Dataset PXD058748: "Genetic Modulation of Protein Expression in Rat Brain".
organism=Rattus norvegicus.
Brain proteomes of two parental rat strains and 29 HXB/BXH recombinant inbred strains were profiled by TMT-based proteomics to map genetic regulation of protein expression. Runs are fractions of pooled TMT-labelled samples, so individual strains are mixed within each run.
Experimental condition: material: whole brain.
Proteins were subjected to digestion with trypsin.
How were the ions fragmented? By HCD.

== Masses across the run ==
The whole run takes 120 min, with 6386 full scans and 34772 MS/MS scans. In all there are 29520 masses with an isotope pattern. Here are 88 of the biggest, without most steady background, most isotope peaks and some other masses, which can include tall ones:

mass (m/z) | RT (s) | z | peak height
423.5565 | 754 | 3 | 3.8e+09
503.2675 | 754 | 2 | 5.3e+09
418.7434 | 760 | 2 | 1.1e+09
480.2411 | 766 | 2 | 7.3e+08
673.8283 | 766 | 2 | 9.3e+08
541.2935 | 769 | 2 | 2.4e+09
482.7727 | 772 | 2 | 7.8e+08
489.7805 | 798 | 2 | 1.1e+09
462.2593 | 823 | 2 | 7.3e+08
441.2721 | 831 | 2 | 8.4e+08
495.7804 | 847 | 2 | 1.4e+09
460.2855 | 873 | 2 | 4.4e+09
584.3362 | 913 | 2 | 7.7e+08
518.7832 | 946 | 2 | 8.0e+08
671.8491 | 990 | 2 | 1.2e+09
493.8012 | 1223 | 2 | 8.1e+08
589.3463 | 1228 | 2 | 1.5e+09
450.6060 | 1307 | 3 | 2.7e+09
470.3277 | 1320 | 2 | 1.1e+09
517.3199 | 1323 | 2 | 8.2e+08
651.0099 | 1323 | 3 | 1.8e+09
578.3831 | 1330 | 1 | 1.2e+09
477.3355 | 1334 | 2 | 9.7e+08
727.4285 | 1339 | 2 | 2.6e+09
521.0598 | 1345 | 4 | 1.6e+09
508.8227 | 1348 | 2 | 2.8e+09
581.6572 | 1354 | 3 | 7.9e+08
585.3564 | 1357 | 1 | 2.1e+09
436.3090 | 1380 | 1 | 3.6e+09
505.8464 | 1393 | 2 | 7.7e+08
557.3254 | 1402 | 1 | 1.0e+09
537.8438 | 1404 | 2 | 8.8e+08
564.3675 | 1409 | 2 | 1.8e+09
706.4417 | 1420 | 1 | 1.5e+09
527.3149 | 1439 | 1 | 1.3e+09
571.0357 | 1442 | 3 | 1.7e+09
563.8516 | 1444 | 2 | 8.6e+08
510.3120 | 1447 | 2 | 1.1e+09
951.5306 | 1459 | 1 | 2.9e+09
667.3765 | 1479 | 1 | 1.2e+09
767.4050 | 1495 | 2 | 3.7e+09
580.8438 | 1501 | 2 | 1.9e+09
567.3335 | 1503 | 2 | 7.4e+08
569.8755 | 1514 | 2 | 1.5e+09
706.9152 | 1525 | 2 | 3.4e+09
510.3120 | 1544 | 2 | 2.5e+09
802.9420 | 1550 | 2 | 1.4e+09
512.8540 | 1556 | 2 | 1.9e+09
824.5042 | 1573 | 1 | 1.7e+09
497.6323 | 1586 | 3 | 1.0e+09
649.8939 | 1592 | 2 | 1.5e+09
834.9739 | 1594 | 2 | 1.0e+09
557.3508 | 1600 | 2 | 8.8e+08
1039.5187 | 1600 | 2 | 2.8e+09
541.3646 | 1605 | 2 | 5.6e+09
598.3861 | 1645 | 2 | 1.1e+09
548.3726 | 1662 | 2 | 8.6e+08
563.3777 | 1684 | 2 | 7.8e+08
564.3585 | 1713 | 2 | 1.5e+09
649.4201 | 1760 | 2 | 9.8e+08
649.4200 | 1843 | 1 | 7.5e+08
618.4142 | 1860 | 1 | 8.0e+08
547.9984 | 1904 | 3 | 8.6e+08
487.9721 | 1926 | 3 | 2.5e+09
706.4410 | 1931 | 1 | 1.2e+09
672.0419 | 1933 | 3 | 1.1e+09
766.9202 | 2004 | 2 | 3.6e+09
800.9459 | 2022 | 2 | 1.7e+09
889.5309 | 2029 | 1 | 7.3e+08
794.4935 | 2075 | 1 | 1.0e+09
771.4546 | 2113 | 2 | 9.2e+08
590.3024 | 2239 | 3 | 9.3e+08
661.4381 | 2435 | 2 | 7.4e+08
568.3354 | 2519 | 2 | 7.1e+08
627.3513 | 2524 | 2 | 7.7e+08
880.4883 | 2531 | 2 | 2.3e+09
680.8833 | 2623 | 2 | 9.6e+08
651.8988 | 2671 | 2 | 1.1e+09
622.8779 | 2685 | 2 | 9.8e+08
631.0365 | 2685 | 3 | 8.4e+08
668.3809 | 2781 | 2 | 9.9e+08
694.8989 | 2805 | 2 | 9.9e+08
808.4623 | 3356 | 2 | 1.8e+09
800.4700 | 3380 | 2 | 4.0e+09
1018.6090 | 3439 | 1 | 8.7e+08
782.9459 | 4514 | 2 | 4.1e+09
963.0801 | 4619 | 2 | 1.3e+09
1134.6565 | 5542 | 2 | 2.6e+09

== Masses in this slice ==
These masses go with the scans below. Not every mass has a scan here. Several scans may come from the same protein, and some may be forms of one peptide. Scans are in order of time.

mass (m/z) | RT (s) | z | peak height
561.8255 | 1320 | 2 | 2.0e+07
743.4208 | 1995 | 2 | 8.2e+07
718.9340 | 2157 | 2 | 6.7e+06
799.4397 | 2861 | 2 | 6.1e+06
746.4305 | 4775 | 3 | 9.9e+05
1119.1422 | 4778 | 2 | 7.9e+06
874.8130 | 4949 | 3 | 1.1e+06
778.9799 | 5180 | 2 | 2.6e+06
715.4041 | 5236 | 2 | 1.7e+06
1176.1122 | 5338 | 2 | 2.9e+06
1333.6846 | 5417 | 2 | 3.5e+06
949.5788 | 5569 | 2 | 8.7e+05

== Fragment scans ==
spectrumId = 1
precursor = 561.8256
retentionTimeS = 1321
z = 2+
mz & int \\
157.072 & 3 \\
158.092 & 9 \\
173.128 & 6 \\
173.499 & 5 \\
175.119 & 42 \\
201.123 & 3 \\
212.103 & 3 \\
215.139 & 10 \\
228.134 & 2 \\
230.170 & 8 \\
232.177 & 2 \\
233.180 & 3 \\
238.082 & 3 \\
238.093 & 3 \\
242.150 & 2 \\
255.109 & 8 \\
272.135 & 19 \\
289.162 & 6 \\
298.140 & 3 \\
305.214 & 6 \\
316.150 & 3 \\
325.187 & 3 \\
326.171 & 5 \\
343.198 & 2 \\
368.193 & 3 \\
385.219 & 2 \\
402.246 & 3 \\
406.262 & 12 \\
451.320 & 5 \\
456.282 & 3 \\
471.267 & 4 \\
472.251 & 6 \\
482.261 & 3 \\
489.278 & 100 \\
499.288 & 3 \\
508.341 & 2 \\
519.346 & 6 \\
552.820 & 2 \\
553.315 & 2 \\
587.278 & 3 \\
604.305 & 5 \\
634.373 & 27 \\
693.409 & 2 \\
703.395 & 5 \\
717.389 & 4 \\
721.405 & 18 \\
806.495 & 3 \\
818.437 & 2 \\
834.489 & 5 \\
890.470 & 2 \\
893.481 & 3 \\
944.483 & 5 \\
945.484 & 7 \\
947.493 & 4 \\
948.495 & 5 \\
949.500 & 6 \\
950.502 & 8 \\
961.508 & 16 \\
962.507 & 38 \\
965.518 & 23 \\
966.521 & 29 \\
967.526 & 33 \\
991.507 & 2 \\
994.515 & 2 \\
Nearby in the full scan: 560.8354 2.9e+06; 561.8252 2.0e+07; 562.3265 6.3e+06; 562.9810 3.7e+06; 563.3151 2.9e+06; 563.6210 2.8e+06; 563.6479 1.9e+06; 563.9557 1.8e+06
Assigned peaks: {"y_1": 175.119, "y_2": 289.162, "y_3": 402.246, "y_4": 489.278, "y_5": 604.305, "y_6": 717.389, "b_1": 406.262, "b_2": 519.346, "b_3": 634.373, "b_4": 721.405, "b_5": 834.489, "y_1-NH3": 158.092, "y_2-NH3": 272.135, "y_3-NH3": 385.219, "y_4-H2O": 471.267, "y_4-NH3": 472.251, "y_5-NH3": 587.278, "b_4-H2O": 703.395, "a_4": 693.409, "a_5": 806.495, "parent-H2O++": 552.820, "parent-NH3++": 553.315, "internal SL-CO": 173.128, "internal SL": 201.123, "internal LN": 228.134, "internal IDS-H2O": 298.140, "internal IDS": 316.150, "intact tag": 305.214}
Putative peptide: [TMTpro]-TIDSLNR, very high

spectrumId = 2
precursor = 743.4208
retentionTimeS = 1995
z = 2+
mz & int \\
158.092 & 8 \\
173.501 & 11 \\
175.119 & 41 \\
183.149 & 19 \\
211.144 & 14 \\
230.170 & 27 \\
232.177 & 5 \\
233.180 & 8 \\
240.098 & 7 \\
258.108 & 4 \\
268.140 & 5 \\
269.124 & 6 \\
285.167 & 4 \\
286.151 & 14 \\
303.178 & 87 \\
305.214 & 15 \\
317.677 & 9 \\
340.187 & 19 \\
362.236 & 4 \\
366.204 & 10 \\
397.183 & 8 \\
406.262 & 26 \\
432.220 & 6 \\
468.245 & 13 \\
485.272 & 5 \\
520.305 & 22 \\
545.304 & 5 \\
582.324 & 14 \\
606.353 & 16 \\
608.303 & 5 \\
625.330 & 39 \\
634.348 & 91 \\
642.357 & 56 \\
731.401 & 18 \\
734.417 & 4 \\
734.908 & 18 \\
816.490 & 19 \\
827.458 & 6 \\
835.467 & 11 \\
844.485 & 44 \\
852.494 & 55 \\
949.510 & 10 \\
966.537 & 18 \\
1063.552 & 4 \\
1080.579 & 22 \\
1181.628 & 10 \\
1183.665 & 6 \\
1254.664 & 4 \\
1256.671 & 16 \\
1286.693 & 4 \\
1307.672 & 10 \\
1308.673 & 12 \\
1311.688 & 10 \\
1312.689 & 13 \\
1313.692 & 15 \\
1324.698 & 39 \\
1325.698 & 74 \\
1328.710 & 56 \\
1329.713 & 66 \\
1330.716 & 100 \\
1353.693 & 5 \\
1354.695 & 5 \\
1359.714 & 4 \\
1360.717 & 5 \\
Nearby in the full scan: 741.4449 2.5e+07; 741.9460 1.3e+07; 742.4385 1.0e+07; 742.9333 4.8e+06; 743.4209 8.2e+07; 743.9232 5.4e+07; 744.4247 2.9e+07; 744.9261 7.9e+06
Assigned peaks: {"y_1": 175.119, "y_2": 303.178, "y_3": 432.220, "y_4": 545.304, "y_5": 642.357, "y_7": 852.494, "y_8": 966.537, "y_9": 1080.579, "b_1": 406.262, "b_2": 520.305, "b_3": 634.348, "b_4": 731.401, "b_5": 844.485, "b_8": 1183.665, "y_1-NH3": 158.092, "y_2-H2O": 285.167, "y_2-NH3": 286.151, "y_5-NH3": 625.330, "y_7-NH3": 835.467, "y_8-NH3": 949.510, "y_9-NH3": 1063.552, "b_5-NH3": 827.458, "a_3": 606.353, "a_5": 816.490, "parent-H2O++": 734.417, "parent-NH3++": 734.908, "internal PL-CO": 183.149, "internal PL": 211.144, "internal EQ-H2O": 240.098, "internal EQ": 258.108, "internal PLE": 340.187, "internal PLEQ": 468.245, "intact tag": 305.214}
Putative peptide: [TMTpro]-TNNPLPLEQR, very high

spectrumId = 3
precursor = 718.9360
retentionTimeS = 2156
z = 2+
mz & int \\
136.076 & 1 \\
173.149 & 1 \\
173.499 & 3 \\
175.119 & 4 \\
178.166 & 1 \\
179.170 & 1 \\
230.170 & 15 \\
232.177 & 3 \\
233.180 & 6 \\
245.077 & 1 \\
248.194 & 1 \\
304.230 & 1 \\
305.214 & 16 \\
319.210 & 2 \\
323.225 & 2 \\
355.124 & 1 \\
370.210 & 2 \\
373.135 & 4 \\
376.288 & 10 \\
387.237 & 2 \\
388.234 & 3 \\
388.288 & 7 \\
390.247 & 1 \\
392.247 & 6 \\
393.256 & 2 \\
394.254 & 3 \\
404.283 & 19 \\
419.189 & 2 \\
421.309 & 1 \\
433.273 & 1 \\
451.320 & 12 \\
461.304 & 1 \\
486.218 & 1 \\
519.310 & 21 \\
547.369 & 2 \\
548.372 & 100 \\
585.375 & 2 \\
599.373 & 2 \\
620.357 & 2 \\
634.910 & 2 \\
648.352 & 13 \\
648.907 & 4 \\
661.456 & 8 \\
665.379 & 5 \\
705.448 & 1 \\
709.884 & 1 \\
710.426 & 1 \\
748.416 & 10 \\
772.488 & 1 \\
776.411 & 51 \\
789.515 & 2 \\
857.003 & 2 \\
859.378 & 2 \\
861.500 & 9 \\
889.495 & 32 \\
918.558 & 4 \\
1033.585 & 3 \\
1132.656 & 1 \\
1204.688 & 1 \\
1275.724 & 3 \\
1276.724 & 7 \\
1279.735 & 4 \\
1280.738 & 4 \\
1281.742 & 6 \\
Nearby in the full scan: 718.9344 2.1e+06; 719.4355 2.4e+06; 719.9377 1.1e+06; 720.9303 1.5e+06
Assigned peaks: {"y_1": 451.320, "y_2": 548.372, "y_3": 661.456, "y_4": 789.515, "y_5": 918.558, "y_6": 1033.585, "b_1": 404.283, "b_2": 519.310, "b_3": 648.352, "b_4": 776.411, "b_5": 889.495, "y_4-NH3": 772.488, "a_1": 376.288, "a_3": 620.357, "a_4": 748.416, "a_5": 861.500, "parent-NH3++": 710.426, "internal DE": 245.077, "internal DEQ-H2O": 355.124, "internal DEQ": 373.135, "internal DEQI": 486.218, "intact tag": 305.214}
Putative peptide: [TMTpro]-VDEQIPK[TMTpro], high

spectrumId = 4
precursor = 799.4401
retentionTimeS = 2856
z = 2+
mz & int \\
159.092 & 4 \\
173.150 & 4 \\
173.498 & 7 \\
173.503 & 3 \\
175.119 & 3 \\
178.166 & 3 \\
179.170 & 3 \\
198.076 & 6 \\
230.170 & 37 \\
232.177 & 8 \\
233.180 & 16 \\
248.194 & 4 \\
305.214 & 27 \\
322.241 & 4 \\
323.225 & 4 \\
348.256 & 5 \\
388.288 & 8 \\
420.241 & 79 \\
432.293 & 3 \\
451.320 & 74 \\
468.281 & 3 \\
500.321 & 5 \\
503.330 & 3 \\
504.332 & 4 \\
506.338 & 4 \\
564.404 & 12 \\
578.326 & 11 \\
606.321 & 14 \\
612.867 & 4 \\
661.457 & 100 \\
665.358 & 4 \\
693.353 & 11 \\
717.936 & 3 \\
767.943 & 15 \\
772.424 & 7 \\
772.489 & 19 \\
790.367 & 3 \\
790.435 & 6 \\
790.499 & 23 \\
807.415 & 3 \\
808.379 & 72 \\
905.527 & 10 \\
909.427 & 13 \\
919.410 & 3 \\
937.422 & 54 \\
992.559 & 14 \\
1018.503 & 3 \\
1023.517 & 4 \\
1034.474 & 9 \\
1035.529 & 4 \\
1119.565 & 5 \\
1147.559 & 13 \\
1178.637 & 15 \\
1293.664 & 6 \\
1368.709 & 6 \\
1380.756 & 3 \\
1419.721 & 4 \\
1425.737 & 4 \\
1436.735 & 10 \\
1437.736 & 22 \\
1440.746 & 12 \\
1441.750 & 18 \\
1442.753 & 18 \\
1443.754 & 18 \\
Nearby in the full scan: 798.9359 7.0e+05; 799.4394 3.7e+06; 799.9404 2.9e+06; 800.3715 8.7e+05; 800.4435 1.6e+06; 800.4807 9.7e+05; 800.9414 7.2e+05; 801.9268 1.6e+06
Assigned peaks: {"y_1": 451.320, "y_2": 564.404, "y_3": 661.457, "y_4": 790.499, "y_5": 905.527, "y_6": 992.559, "y_7": 1178.637, "b_1": 420.241, "b_2": 606.321, "b_3": 693.353, "b_4": 808.379, "b_5": 937.422, "b_6": 1034.474, "b_7": 1147.559, "y_4-H2O": 772.489, "b_4-H2O": 790.367, "b_5-H2O": 919.410, "a_2": 578.326, "a_3": 665.358, "a_5": 909.427, "a_7": 1119.565, "parent-H2O++": 790.435, "imm. W": 159.092, "intact tag": 305.214}
Putative peptide: [TMTpro]-DWSDEPIK[TMTpro], low; else [TMTpro]-DWSDEPLK[TMTpro], low
The I/L forms fit the peaks equally well.

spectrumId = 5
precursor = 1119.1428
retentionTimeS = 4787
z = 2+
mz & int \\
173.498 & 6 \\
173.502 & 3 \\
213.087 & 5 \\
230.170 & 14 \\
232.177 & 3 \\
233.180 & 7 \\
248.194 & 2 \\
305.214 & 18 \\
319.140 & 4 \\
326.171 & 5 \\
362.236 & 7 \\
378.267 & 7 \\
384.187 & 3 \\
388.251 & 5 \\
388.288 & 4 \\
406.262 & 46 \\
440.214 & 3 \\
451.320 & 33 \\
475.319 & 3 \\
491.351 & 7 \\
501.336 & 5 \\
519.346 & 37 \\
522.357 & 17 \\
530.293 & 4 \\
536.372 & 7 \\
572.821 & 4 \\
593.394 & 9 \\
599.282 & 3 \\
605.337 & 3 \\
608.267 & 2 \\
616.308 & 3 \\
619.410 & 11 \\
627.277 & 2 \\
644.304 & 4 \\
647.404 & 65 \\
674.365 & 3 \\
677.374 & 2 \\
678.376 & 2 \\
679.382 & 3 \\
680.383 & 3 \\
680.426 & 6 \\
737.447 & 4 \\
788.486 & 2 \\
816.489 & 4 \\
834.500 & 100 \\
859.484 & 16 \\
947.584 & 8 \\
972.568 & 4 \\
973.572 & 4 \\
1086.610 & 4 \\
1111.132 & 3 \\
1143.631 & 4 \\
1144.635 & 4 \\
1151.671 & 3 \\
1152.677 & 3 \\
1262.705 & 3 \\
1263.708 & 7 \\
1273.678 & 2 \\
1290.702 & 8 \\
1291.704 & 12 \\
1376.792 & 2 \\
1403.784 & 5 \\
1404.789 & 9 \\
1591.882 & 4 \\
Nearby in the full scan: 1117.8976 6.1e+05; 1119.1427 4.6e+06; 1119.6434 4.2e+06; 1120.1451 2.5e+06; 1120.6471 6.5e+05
Assigned peaks: {"y_1": 451.320, "y_2": 522.357, "y_3": 593.394, "y_4": 680.426, "y_5": 737.447, "y_6": 834.500, "y_7": 947.584, "y_9": 1151.671, "b_1": 406.262, "b_2": 519.346, "b_3": 647.404, "b_5": 859.484, "b_6": 972.568, "b_7": 1086.610, "b_8": 1143.631, "b_9": 1290.702, "b_10": 1403.784, "y_6-H2O": 816.489, "b_2-H2O": 501.336, "b_9-NH3": 1273.678, "a_1": 378.267, "a_2": 491.351, "a_3": 619.410, "a_9": 1262.705, "internal PD": 213.087, "internal NGF": 319.140, "internal PDL": 326.171, "internal PGSAA": 384.187, "internal PDLN": 440.214, "internal PDLNGF": 644.304, "intact tag": 305.214, "b_6 iso1": 973.572, "b_8 iso1": 1144.635, "y_9 iso1": 1152.677, "b_9 iso1": 1291.704}
Putative peptide: [TMTpro]-TIQPDLNGFIPGSAAK[TMTpro], very high

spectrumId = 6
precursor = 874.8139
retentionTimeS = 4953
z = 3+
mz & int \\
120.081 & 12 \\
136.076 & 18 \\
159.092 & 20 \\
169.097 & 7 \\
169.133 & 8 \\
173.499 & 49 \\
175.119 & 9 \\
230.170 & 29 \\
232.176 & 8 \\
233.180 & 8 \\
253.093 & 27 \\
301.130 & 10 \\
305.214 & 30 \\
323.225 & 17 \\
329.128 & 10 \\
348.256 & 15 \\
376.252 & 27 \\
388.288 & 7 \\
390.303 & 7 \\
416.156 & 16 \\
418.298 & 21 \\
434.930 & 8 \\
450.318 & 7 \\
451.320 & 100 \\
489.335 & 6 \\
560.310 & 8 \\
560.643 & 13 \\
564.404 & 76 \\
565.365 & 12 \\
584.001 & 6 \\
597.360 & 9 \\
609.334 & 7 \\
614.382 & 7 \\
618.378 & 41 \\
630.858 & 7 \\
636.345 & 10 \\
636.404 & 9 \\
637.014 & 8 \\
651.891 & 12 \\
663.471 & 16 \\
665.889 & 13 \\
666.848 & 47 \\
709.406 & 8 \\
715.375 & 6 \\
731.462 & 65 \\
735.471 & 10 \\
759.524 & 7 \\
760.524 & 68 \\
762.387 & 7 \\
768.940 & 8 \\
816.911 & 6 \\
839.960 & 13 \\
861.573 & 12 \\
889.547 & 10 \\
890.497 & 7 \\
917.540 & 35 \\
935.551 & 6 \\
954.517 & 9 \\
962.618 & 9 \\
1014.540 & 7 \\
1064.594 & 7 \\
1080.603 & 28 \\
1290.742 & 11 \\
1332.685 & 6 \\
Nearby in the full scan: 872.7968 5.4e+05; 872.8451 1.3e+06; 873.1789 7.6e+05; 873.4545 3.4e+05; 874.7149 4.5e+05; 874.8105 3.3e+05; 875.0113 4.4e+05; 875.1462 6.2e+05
Assigned peaks: {"y_1": 451.320, "y_2": 564.404, "y_3": 663.471, "y_4": 760.524, "y_5": 861.573, "y_6": 962.618, "y_9": 1290.742, "b_1": 376.252, "b_2": 489.335, "b_3": 618.378, "b_4": 731.462, "b_5": 917.540, "b_6": 1080.603, "b_7++": 609.334, "b_8": 1332.685, "b_8++": 666.848, "b_9++": 715.375, "a_1": 348.256, "a_5": 889.547, "internal PA": 169.097, "internal HD": 253.093, "internal YH": 301.130, "internal PAC[Carbamidomethyl]": 329.128, "internal YHD": 416.156, "imm. Y": 136.076, "imm. W": 159.092, "intact tag": 305.214}
Putative peptide: [TMTpro]-AIELWYHDPAC[Carbamidomethyl]TTPVLK[TMTpro], very high

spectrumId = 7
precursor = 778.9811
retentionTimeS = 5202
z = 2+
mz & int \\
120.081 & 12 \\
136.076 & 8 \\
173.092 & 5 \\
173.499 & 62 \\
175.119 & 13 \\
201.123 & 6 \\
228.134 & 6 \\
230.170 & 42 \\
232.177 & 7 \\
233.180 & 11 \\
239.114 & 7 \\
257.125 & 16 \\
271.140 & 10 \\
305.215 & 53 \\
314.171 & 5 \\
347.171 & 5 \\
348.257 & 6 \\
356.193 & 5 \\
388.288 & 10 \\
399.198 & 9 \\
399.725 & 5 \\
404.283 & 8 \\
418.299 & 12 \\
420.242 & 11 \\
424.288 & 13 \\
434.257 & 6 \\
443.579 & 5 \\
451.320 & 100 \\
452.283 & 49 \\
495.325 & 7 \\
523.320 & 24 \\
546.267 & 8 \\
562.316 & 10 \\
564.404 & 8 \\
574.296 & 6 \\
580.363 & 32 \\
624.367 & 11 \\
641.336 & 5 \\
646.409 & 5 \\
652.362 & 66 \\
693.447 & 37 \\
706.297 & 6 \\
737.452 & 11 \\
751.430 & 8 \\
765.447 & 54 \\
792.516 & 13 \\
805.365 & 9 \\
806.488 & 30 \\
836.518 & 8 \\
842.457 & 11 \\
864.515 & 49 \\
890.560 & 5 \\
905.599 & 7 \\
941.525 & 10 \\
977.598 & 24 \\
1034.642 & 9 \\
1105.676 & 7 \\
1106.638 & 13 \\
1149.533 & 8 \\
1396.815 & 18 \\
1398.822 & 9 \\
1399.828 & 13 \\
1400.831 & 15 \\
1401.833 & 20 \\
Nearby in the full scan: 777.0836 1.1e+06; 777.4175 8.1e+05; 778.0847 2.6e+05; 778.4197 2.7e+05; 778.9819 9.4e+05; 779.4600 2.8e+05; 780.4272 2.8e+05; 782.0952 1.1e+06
Assigned peaks: {"y_1": 451.320, "y_2": 580.363, "y_3": 693.447, "y_4": 792.516, "y_5": 905.599, "y_6": 1034.642, "y_7": 1105.676, "b_1": 452.283, "b_2": 523.320, "b_3": 652.362, "b_4": 765.447, "b_5": 864.515, "b_6": 977.598, "b_7": 1106.638, "a_1": 424.288, "a_2": 495.325, "a_3": 624.367, "a_4": 737.452, "a_5": 836.518, "internal AEL": 314.171, "imm. F": 120.081, "intact tag": 305.215}
Putative peptide: [TMTpro]-FAELVLEK[TMTpro], high

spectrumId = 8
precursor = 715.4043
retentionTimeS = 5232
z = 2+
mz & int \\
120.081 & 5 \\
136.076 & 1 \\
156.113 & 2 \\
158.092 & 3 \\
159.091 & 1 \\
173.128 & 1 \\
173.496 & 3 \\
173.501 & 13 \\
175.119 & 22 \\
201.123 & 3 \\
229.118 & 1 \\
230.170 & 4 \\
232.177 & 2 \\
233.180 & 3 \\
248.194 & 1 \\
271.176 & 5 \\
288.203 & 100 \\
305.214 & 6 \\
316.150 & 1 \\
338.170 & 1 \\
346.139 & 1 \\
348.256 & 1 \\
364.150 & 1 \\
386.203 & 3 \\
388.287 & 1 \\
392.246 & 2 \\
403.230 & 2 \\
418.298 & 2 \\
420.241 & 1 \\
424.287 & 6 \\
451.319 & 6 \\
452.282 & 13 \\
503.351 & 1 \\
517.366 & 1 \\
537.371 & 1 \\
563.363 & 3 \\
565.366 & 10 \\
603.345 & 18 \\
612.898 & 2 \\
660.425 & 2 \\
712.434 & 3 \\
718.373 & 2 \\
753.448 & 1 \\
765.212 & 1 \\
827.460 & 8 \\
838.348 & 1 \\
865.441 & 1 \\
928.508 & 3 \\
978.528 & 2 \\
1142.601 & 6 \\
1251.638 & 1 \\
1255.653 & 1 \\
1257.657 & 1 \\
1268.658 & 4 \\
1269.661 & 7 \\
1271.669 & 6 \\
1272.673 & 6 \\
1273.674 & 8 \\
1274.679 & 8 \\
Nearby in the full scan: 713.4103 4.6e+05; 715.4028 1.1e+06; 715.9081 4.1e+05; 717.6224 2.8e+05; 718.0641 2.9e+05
Assigned peaks: {"y_1": 175.119, "y_2": 288.203, "y_3": 403.230, "y_5": 603.345, "y_6": 718.373, "y_7": 865.441, "y_8": 978.528, "b_1": 452.282, "b_2": 565.366, "b_3": 712.434, "b_4": 827.460, "b_5": 928.508, "b_7": 1142.601, "y_1-NH3": 158.092, "y_2-NH3": 271.176, "y_3-NH3": 386.203, "a_1": 424.287, "a_2": 537.371, "internal TV-CO": 173.128, "internal TV": 201.123, "internal DI": 229.118, "internal DTV": 316.150, "internal FDT-H2O": 346.139, "internal FDT": 364.150, "imm. F": 120.081, "intact tag": 305.214}
Putative peptide: [TMTpro]-FIFDTVDIR, very high

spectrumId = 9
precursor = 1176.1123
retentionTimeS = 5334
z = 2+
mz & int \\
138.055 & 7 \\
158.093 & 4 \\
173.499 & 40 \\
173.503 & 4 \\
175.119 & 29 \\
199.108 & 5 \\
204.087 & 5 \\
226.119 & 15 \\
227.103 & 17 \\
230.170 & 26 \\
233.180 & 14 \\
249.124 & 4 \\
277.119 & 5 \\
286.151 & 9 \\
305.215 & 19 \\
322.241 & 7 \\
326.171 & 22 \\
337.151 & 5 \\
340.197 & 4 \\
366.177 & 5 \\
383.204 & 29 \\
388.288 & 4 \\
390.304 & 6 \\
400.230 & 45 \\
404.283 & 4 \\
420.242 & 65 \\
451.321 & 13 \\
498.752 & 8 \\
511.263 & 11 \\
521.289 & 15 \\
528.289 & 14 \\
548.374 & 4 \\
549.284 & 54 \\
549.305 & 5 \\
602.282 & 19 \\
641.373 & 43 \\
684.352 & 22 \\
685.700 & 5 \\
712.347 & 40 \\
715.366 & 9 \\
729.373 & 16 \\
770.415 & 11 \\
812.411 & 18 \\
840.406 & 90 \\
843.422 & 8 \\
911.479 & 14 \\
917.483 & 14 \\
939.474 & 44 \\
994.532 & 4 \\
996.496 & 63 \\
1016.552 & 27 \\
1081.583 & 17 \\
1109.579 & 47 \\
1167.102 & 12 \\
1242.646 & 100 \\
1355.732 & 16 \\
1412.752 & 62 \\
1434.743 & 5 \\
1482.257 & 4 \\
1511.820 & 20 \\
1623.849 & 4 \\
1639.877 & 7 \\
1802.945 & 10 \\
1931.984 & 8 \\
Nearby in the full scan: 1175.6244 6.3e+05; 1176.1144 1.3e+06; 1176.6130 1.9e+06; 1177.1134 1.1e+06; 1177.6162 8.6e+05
Assigned peaks: {"y_1": 175.119, "y_3": 400.230, "y_4": 528.289, "y_5": 641.373, "y_6": 770.415, "y_7": 917.483, "y_8": 1016.552, "y_10": 1242.646, "y_11": 1355.732, "y_12": 1412.752, "y_13": 1511.820, "y_14": 1639.877, "y_15": 1802.945, "y_16": 1931.984, "b_1": 420.242, "b_2": 549.284, "b_3": 712.347, "b_4": 840.406, "b_5": 939.474, "b_6": 996.496, "b_7": 1109.579, "b_10": 1434.743, "y_1-NH3": 158.093, "y_2-NH3": 286.151, "y_3-NH3": 383.204, "y_4-NH3": 511.263, "a_2": 521.289, "a_3": 684.352, "a_4": 812.411, "a_5": 911.479, "a_7": 1081.583, "parent-H2O++": 1167.102, "internal PE-CO": 199.108, "internal QP": 226.119, "internal PE": 227.103, "internal FE-CO": 249.124, "internal FE": 277.119, "internal PEV": 326.171, "internal PEVFE": 602.282, "internal PEVFEI": 715.366, "intact tag": 305.215}
Putative peptide: [TMTpro]-DEYQVGLPEVFEIQPQR, very high

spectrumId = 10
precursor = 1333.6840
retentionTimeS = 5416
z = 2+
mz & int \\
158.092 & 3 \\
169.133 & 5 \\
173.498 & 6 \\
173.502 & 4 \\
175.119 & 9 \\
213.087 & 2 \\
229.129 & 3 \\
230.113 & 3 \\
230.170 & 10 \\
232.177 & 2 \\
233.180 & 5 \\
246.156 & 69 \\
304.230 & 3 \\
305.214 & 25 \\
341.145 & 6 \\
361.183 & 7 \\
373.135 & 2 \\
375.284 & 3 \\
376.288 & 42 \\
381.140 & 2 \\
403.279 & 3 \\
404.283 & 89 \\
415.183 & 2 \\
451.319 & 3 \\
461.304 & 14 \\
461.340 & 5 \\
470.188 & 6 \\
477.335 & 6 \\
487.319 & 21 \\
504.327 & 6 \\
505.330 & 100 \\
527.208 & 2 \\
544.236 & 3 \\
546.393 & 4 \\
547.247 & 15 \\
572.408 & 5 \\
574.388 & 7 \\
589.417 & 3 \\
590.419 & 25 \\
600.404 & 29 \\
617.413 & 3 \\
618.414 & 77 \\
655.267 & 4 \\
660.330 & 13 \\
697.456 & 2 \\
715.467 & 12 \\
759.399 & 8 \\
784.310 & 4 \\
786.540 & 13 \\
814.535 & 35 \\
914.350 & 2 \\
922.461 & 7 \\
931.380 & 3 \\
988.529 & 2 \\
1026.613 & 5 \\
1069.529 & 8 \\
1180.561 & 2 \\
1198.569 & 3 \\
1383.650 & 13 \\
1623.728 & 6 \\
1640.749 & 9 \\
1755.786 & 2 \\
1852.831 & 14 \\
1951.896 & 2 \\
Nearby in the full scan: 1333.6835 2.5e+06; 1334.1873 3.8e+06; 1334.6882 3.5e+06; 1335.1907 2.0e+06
Assigned peaks: {"y_1": 175.119, "y_2": 246.156, "y_3": 361.183, "y_5": 547.247, "y_6": 660.330, "y_7": 759.399, "y_8": 922.461, "y_9": 1069.529, "y_10": 1198.569, "y_12": 1383.650, "y_14": 1640.749, "y_15": 1755.786, "y_16": 1852.831, "y_17": 1951.896, "b_1": 404.283, "b_2": 505.330, "b_3": 618.414, "b_4": 715.467, "b_5": 814.535, "b_7": 1026.613, "y_1-NH3": 158.092, "y_2-NH3": 229.129, "y_10-H2O": 1180.561, "y_14-NH3": 1623.728, "b_2-H2O": 487.319, "b_3-H2O": 600.404, "b_4-H2O": 697.456, "a_1": 376.288, "a_2": 477.335, "a_3": 590.419, "a_5": 786.540, "internal PD": 213.087, "internal PDQ": 341.145, "internal DQE": 373.135, "internal LGED": 415.183, "internal PDQE": 470.188, "internal PDQEG": 527.208, "internal PDQEGQ": 655.267, "intact tag": 305.214}
Putative peptide: [TMTpro]-VTLPVPDQEGQEFYVLGEDAR, very high

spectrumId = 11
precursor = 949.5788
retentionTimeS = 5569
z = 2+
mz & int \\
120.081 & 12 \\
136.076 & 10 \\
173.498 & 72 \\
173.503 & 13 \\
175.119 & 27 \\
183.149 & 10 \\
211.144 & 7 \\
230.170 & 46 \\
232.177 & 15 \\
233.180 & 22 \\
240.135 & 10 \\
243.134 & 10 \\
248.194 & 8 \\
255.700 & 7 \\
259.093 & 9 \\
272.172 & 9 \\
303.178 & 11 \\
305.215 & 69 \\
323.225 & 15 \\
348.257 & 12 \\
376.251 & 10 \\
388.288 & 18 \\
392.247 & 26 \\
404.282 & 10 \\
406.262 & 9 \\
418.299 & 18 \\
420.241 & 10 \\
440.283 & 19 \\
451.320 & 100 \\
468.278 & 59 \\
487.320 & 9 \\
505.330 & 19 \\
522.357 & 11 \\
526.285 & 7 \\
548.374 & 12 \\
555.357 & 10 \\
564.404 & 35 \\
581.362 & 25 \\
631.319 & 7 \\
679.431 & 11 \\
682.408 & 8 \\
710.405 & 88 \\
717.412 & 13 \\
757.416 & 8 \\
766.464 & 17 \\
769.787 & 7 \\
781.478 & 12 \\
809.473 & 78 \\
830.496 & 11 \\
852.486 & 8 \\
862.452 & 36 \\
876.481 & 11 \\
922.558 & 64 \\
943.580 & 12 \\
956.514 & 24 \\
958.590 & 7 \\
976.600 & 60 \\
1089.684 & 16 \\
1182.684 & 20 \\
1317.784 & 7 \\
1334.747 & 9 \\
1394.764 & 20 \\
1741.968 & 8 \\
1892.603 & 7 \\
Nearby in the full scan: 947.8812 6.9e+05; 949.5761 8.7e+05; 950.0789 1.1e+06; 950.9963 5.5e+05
Assigned peaks: {"y_1": 451.320, "y_2": 564.404, "y_3": 679.431, "y_4": 766.464, "y_6": 976.600, "y_7": 1089.684, "y_9": 1317.784, "b_1": 468.278, "b_2": 581.362, "b_3": 710.405, "b_4": 809.473, "b_5": 922.558, "b_9": 1334.747, "y_6-H2O": 958.590, "a_3": 682.408, "a_4": 781.478, "internal IP-CO": 183.149, "internal IP": 211.144, "internal LE": 243.134, "internal PLSDI": 526.285, "imm. Y": 136.076, "intact tag": 305.215}
Putative peptide: [TMTpro]-YLEVIPLSDIK[TMTpro], very high

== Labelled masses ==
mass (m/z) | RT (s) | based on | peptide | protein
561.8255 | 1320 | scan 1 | [TMTpro]-TIDSLNR | Akr1c15
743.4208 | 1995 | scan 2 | [TMTpro]-TNNPLPLEQR | Xpo7
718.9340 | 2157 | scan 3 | [TMTpro]-VDEQIPK[TMTpro] | Macf1
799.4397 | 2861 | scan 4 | [TMTpro]-DWSDEPIK[TMTpro] (I or L uncertain) | Ldlr (or a close relative)
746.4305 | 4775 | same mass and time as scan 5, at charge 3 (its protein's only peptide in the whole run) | [TMTpro]-TIQPDLNGFIPGSAAK[TMTpro] | Reps1 (rests on one peptide)
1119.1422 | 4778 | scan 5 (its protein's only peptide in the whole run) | [TMTpro]-TIQPDLNGFIPGSAAK[TMTpro] | Reps1 (rests on one peptide)
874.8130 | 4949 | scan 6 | [TMTpro]-AIELWYHDPAC[Carbamidomethyl]TTPVLK[TMTpro] | Xpo7
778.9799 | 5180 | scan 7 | [TMTpro]-FAELVLEK[TMTpro] | -
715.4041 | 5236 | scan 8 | [TMTpro]-FIFDTVDIR | Akr1c15
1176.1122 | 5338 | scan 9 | [TMTpro]-DEYQVGLPEVFEIQPQR | Macf1
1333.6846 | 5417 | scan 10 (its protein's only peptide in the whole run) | [TMTpro]-VTLPVPDQEGQEFYVLGEDAR | Ubxn6 (rests on one peptide)
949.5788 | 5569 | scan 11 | [TMTpro]-YLEVIPLSDIK[TMTpro] | Macf1

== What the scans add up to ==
- Scans 1 and 8: 2 peptides of Aldo-keto reductase family 1 member C15 (Akr1c15, D3ZF77). These scans cover residues 138-146 and 296-302 of its 324 residues.
- Scans 2 and 6: 2 peptides of Exportin 7 (Xpo7, A0A0G2JWA3). These scans cover residues 74-83 and 758-774 of its 1088 residues.
- Scans 3, 9 and 11: 3 peptides of Microtubule-actin crosslinking factor 1 (Macf1, M9MMM9). These scans cover residues 2033-2049, 2667-2677 and 3307-3313 of its 7491 residues.